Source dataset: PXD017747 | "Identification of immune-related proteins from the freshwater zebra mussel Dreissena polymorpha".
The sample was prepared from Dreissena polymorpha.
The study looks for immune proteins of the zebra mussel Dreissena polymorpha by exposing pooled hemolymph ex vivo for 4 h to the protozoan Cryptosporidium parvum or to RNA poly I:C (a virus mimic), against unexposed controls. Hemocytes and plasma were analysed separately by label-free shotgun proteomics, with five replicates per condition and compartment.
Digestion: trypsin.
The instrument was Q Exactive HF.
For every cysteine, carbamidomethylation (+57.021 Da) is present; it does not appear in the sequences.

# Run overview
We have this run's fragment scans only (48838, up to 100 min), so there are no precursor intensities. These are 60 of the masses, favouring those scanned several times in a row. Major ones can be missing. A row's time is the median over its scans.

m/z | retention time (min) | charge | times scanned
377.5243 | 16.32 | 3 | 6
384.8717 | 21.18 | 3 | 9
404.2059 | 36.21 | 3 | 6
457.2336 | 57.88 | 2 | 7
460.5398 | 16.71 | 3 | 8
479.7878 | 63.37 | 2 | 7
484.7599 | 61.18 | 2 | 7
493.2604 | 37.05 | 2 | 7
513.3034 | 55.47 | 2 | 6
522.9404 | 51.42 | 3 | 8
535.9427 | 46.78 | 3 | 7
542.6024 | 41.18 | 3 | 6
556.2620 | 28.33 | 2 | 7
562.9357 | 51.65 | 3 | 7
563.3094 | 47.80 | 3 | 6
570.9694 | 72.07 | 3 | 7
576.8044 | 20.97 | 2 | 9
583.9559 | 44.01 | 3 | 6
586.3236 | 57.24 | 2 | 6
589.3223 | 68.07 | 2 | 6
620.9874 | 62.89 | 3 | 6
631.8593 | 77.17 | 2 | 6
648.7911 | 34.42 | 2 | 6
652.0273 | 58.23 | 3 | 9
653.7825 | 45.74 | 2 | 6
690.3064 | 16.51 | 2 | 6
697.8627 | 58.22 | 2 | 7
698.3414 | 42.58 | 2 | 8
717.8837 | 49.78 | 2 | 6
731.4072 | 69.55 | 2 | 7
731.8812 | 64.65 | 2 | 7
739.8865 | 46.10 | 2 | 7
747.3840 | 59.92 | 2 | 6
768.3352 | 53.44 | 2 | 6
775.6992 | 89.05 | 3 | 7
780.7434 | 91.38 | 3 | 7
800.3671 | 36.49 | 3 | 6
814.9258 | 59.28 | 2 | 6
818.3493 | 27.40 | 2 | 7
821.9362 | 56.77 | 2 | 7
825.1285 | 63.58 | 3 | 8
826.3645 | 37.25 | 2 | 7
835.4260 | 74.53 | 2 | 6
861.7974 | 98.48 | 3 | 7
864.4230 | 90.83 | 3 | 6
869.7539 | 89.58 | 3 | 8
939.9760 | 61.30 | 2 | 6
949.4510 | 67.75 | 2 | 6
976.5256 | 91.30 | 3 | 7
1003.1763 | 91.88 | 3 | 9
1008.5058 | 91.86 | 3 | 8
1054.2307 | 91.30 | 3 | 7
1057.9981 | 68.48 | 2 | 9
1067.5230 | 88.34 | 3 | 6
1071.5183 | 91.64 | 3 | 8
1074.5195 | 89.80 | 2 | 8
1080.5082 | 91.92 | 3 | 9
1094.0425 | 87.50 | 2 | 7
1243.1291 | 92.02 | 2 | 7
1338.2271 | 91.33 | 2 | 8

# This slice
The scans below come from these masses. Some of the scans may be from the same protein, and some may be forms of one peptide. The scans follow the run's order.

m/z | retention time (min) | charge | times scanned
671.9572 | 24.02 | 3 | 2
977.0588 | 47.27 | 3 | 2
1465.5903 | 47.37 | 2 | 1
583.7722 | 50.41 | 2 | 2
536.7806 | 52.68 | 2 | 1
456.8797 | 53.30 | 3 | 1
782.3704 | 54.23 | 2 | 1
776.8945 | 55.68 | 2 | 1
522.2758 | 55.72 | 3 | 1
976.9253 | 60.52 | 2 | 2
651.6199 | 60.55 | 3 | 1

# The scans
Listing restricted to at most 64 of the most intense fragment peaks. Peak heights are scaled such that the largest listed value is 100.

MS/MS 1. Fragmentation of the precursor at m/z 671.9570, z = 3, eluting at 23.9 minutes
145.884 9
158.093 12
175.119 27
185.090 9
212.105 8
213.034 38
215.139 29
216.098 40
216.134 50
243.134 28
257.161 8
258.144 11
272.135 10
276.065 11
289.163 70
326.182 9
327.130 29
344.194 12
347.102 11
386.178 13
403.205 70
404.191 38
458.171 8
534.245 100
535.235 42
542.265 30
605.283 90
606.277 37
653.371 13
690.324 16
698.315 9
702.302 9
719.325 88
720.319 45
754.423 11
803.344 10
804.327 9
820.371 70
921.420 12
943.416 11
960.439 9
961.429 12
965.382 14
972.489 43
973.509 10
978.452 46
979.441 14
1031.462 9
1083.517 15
Possible sequences: {"SKQTNMCDAGTTNAMNGGR": "99%"}
Source protein: EGF-like domain-containing protein (DPMN_004896, A0A9D4MSG1)
Labelled peaks:
  158.093 y1-NH3
  175.119 y1
  216.098 int TN
  216.134 b2
  257.161 int KQ
  272.135 y3-NH3
  276.065 int CD
  289.163 y3
  326.182 b3-H2O
  344.194 b3
  347.102 int CDA
  386.178 y4-NH3
  403.205 y4
  534.245 y5
  605.283 y6
  690.324 b6
  702.302 y7-NH3
  719.325 y7
  803.344 y8-NH3
  820.371 y8
  921.420 y9
  960.439 y10-H2O
  965.382 b8
  1031.462 y11-H2O

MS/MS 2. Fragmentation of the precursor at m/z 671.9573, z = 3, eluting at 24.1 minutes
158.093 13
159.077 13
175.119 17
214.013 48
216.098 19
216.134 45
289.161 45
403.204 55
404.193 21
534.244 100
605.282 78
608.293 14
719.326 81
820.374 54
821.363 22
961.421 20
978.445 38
The same precursor as scan 1 and at about the same time. The peaks in common include scan 1's b2, y1, y3, y4, y5, y6, y7 and y8.
Possible sequences: {"SKQTNMCDAGTTNAMNGGR": "99%"}
Source protein: EGF-like domain-containing protein (DPMN_004896, A0A9D4MSG1)
Labelled peaks:
  158.093 y1-NH3
  159.077 int GT
  175.119 y1
  216.098 int TN
  216.134 b2
  289.161 y3
  403.204 y4
  534.244 y5
  605.282 y6
  719.326 y7
  820.374 y8
  961.421 y10-NH3
  978.445 y10

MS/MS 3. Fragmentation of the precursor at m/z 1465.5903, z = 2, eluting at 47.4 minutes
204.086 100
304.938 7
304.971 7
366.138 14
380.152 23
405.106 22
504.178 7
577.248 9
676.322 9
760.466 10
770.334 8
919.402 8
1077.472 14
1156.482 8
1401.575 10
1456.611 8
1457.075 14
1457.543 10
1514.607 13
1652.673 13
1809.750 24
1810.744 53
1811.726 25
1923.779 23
Possible sequences: {"CEDVDECVIGTHNCYGTNEVCQNR at M+1": "90%"}
Source protein: EGF-like domain-containing protein (DPMN_004896, A0A9D4MSG1)
Labelled peaks:
  405.106 b3
  504.178 b4
  577.248 y4
  676.322 y5
  919.402 y7
  1077.472 y9
  1514.607 y12
  1809.750 y15
  1810.744 y15 iso1

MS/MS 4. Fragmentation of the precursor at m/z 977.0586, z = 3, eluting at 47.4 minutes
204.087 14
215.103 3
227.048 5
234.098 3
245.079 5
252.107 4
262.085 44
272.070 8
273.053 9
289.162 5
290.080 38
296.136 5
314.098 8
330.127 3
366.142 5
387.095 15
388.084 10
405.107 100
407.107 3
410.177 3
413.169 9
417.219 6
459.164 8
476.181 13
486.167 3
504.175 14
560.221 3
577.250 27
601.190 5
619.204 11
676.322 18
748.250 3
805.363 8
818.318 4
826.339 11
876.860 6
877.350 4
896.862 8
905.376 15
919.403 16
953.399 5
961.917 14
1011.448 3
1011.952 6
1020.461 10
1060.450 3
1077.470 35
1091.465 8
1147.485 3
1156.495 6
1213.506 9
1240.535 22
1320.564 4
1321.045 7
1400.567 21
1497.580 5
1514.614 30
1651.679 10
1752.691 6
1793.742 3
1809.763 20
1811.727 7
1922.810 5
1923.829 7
Possible sequences: {"CEDVDECVIGTHNCYGTNEVCQNR": "99%"}
Source protein: EGF-like domain-containing protein (DPMN_004896, A0A9D4MSG1)
Labelled peaks:
  215.103 int DV
  252.107 int HN
  262.085 a2
  272.070 b2-H2O
  289.162 y2
  290.080 b2
  296.136 int GTH
  330.127 int DVD
  387.095 b3-H2O
  405.107 b3
  410.177 int GTHN
  417.219 y3
  476.181 a4
  486.167 b4-H2O
  504.175 b4
  560.221 y4-NH3
  577.250 y4
  601.190 b5-H2O
  619.204 b5
  676.322 y5
  748.250 b6
  805.363 y6
  826.339 y13(2+)
  876.860 y14(2+)
  896.862 y15-NH3(2+)
  905.376 y15(2+)
  919.403 y7
  953.399 y16-NH3(2+)
  961.917 y16(2+)
  1011.448 y17(2+)
  1011.952 y17(2+) iso1
  1020.461 y8
  1060.450 y9-NH3
  1077.470 y9
  1091.465 y18(2+)
  1147.485 y19-NH3(2+)
  1213.506 y20(2+)
  1240.535 y10
  1320.564 y22(2+)
  1400.567 y11
  1497.580 y12-NH3
  1514.614 y12
  1651.679 y13
  1809.763 y15
  1922.810 y16
  1923.829 y16 iso1

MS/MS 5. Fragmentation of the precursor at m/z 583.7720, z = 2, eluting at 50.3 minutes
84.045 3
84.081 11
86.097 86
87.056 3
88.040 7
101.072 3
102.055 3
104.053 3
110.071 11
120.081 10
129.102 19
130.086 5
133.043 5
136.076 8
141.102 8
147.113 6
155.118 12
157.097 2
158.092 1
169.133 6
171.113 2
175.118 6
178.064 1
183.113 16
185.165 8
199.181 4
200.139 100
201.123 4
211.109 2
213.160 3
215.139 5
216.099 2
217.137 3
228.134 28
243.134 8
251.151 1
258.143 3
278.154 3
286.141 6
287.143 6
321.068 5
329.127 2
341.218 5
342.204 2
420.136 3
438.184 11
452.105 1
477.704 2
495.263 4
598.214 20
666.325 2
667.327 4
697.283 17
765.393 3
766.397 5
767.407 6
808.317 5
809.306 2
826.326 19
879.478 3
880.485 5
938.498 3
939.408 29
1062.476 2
Possible sequences: {"NIIEVCCMK": "99%"}
Source protein: EGF-like domain-containing protein (DPMN_004896, A0A9D4MSG1)
Labelled peaks:
  84.045 imm(E-H2O)
  84.081 imm(K-NH3)
  86.097 imm(L/I)
  87.056 a1
  102.055 imm(E)
  104.053 imm(M)
  129.102 y1-H2O
  130.086 y1-NH3
  133.043 imm(C(cam))
  147.113 y1
  200.139 a2
  211.109 b2-NH3
  215.139 int IE-CO
  228.134 b2
  243.134 int IE
  278.154 y2
  321.068 int CC
  341.218 b3
  342.204 int IEV
  420.136 int VCC
  438.184 y3
  598.214 y4
  697.283 y5
  808.317 y6-H2O
  809.306 y6-NH3
  826.326 y6
  939.408 y7

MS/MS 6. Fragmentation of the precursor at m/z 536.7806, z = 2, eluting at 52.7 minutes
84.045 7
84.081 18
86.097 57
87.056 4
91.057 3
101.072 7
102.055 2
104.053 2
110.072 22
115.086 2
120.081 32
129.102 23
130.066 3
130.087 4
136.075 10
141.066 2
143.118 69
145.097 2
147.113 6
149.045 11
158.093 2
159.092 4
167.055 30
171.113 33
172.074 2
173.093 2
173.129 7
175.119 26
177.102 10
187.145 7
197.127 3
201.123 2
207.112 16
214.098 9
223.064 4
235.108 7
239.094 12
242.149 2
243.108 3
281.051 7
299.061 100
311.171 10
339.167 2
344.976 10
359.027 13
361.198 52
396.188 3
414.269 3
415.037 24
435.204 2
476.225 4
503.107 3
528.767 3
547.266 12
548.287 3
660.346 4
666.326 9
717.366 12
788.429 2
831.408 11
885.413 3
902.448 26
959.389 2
Possible sequences: {"AVANGLADWR": "99%"}
Source protein: Adenylosuccinate synthetase (DPMN_101528, A0A9D4R8E1)
Labelled peaks:
  86.097 imm(L/I)
  87.056 imm(N)
  143.118 a2
  158.093 y1-NH3
  159.092 imm(W)
  171.113 b2
  175.119 y1
  242.149 b3
  243.108 int ANG
  339.167 b4-NH3
  361.198 y2
  396.188 b5-NH3
  476.225 y3
  547.266 y4
  660.346 y5
  717.366 y6
  831.408 y7
  885.413 y8-NH3
  902.448 y8

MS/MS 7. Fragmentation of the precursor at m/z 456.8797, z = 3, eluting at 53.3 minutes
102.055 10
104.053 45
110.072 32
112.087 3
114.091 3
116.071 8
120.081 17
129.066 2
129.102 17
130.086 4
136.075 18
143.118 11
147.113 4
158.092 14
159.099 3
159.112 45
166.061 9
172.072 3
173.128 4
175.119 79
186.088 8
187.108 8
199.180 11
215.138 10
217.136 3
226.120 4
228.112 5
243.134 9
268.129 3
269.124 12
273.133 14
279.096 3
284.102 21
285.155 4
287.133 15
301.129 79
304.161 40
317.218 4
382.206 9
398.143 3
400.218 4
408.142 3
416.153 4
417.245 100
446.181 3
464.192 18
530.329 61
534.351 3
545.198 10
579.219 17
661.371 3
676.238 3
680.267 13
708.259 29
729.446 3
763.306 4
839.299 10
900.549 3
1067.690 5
Possible sequences: no reliable match

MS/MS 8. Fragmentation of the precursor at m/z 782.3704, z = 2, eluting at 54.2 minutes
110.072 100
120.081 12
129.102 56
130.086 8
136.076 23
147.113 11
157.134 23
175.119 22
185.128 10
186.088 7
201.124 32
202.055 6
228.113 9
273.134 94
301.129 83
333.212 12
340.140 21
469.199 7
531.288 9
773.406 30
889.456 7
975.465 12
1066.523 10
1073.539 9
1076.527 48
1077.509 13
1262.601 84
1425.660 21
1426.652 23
Possible sequences: no confident match

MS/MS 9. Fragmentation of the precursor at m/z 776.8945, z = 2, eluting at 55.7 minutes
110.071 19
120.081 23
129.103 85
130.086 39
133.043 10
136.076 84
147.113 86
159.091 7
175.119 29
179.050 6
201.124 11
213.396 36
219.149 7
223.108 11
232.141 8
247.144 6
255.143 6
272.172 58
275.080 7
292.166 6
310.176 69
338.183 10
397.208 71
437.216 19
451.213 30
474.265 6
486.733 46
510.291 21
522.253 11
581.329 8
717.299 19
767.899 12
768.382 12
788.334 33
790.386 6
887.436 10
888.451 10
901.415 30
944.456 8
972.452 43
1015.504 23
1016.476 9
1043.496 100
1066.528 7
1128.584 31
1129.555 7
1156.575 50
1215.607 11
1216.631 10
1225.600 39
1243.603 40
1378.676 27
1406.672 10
Possible sequences: {"CAVRDDALAALSYK": "99%"}
Source protein: EGF-like domain-containing protein (DPMN_004896, A0A9D4MSG1)
Labelled peaks:
  129.103 y1-H2O
  130.086 y1-NH3
  133.043 a1
  136.076 imm(Y)
  147.113 y1
  201.124 int LS
  292.166 y2-H2O
  310.176 y2
  397.208 y3
  451.213 b8(2+)
  486.733 b9(2+)
  510.291 y4
  522.253 b10(2+)
  581.329 y5
  717.299 b6
  768.382 precursor-NH3(2+)
  788.334 b7
  901.415 b8
  944.456 a9
  972.452 b9
  1015.504 a10
  1043.496 b10
  1128.584 a11
  1156.575 b11
  1215.607 a12
  1225.600 b12-H2O
  1243.603 b12
  1378.676 a13
  1406.672 b13

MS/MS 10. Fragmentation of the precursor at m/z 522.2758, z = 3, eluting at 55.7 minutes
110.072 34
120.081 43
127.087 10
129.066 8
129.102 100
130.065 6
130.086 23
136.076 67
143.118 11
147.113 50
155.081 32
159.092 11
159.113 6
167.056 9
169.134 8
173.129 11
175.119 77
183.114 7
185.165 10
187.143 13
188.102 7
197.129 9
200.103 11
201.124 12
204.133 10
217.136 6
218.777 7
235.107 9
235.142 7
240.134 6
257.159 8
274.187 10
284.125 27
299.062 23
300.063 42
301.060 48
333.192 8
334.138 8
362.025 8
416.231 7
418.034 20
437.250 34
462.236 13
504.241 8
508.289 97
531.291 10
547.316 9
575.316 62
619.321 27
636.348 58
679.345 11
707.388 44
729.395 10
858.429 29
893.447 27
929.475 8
Possible sequences: {"KFADLPGEAQAYVR": "99%"}
Source protein: Adenylosuccinate synthetase (DPMN_101528, A0A9D4R8E1)
Labelled peaks:
  120.081 imm(F)
  127.087 int PG-CO
  136.076 imm(Y)
  155.081 int PG
  175.119 y1
  200.103 int AQ
  235.107 int AY
  257.159 y2-NH3
  274.187 y2
  284.125 int PGE
  334.138 int FAD
  437.250 y3
  462.236 b4
  508.289 y4
  575.316 b5
  619.321 y5-NH3
  636.348 y5
  707.388 y6
  729.395 b7
  858.429 b8
  893.447 y8
  929.475 b9

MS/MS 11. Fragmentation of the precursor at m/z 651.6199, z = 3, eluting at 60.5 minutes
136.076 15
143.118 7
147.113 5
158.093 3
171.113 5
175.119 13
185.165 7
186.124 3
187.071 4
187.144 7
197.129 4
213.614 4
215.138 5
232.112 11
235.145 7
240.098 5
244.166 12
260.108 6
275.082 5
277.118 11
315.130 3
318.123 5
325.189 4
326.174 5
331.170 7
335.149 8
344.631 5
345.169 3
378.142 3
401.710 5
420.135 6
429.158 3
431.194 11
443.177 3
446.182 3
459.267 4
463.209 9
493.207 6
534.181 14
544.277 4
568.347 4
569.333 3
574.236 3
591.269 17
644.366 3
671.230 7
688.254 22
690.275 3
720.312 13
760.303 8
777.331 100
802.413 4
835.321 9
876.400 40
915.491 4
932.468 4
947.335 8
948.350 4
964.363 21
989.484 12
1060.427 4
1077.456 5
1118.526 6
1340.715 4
Possible sequences: {"CVCNPGFELVGEQQCR": "99%"}
Source protein: EGF-like domain-containing protein (DPMN_004896, A0A9D4MSG1)
Labelled peaks:
  158.093 y1-NH3
  175.119 y1
  187.071 int GE
  260.108 b2
  275.082 int CN
  277.118 int FE
  315.130 int GEQ
  318.123 y2-NH3
  335.149 y2
  420.135 b3
  429.158 int CNPG
  431.194 int PGFE
  446.182 y3-NH3
  463.209 y3
  534.181 b4
  544.277 int PGFEL
  574.236 y4-NH3
  591.269 y4
  671.230 b6-NH3
  688.254 b6
  720.312 y5
  760.303 y6-NH3
  777.331 y6
  835.321 b7
  876.400 y7
  947.335 b8-NH3
  964.363 b8
  989.484 y8
  1060.427 b9-NH3
  1077.456 b9
  1118.526 y9

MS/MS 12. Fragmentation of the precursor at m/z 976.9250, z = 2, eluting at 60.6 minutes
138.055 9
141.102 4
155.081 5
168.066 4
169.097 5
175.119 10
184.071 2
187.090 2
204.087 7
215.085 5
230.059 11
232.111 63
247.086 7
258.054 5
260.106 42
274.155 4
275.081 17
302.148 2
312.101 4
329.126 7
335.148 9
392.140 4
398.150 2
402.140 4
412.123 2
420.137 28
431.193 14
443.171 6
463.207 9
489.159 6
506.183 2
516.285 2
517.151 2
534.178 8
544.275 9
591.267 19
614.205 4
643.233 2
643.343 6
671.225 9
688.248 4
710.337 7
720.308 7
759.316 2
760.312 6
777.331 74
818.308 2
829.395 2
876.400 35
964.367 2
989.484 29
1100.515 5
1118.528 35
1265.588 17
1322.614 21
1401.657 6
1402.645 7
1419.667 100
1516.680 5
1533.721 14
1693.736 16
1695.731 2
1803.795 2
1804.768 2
The same neutral mass as scan 11, at another charge and at about the same time. Recurring here: scan 11's y2, y3, y4, y5, y6, y7, y8 and y9.
Possible sequences: {"CVCNPGFELVGEQQCR": "99%"}
Source protein: EGF-like domain-containing protein (DPMN_004896, A0A9D4MSG1)
Labelled peaks:
  155.081 int PG
  175.119 y1
  232.111 a2
  247.086 int CN-CO
  260.106 b2
  275.081 int CN
  302.148 int PGF
  335.148 y2
  392.140 a3
  420.137 b3
  431.193 int PGFE
  463.207 y3
  506.183 a4
  517.151 b4-NH3
  534.178 b4
  544.275 int PGFEL
  591.267 y4
  614.205 b5-NH3
  643.343 int PGFELV
  671.225 b6-NH3
  688.248 b6
  710.337 y12(2+)
  720.308 y5
  759.316 y6-H2O
  760.312 y6-NH3
  777.331 y6
  876.400 y7
  964.367 b8
  989.484 y8
  1100.515 y9-H2O
  1118.528 y9
  1265.588 y10
  1322.614 y11
  1401.657 y12-H2O
  1402.645 y12-NH3
  1419.667 y12
  1516.680 y13-NH3
  1533.721 y13
  1693.736 y14

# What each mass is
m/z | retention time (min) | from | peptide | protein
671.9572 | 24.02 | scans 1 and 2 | SKQTNMCDAGTTNAMNGGR | EGF-like domain-containing protein (A0A9D4MSG1)
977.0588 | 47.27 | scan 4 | CEDVDECVIGTHNCYGTNEVCQNR | EGF-like domain-containing protein (A0A9D4MSG1)
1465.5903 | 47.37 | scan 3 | CEDVDECVIGTHNCYGTNEVCQNR at M+1 | EGF-like domain-containing protein (A0A9D4MSG1)
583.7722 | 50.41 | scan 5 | NIIEVCCMK | EGF-like domain-containing protein (A0A9D4MSG1)
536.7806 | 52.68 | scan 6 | AVANGLADWR | Adenylosuccinate synthetase (A0A9D4R8E1)
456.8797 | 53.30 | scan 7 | unknown | -
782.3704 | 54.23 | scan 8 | unknown | -
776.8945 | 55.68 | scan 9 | CAVRDDALAALSYK | EGF-like domain-containing protein (A0A9D4MSG1)
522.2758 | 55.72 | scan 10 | KFADLPGEAQAYVR | Adenylosuccinate synthetase (A0A9D4R8E1)
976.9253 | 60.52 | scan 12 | CVCNPGFELVGEQQCR | EGF-like domain-containing protein (A0A9D4MSG1)
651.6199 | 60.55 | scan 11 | CVCNPGFELVGEQQCR | EGF-like domain-containing protein (A0A9D4MSG1)

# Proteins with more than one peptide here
- Scans 1, 2, 3, 4, 5, 9, 11 and 12: 5 peptides of EGF-like domain-containing protein (DPMN_004896, A0A9D4MSG1). These scans cover residues 63-104, 229-252 and 496-511 of its 903 residues.
- Scans 6 and 10: 2 peptides of Adenylosuccinate synthetase (DPMN_101528, A0A9D4R8E1). These scans cover residues 142-151 and 444-457 of its 483 residues.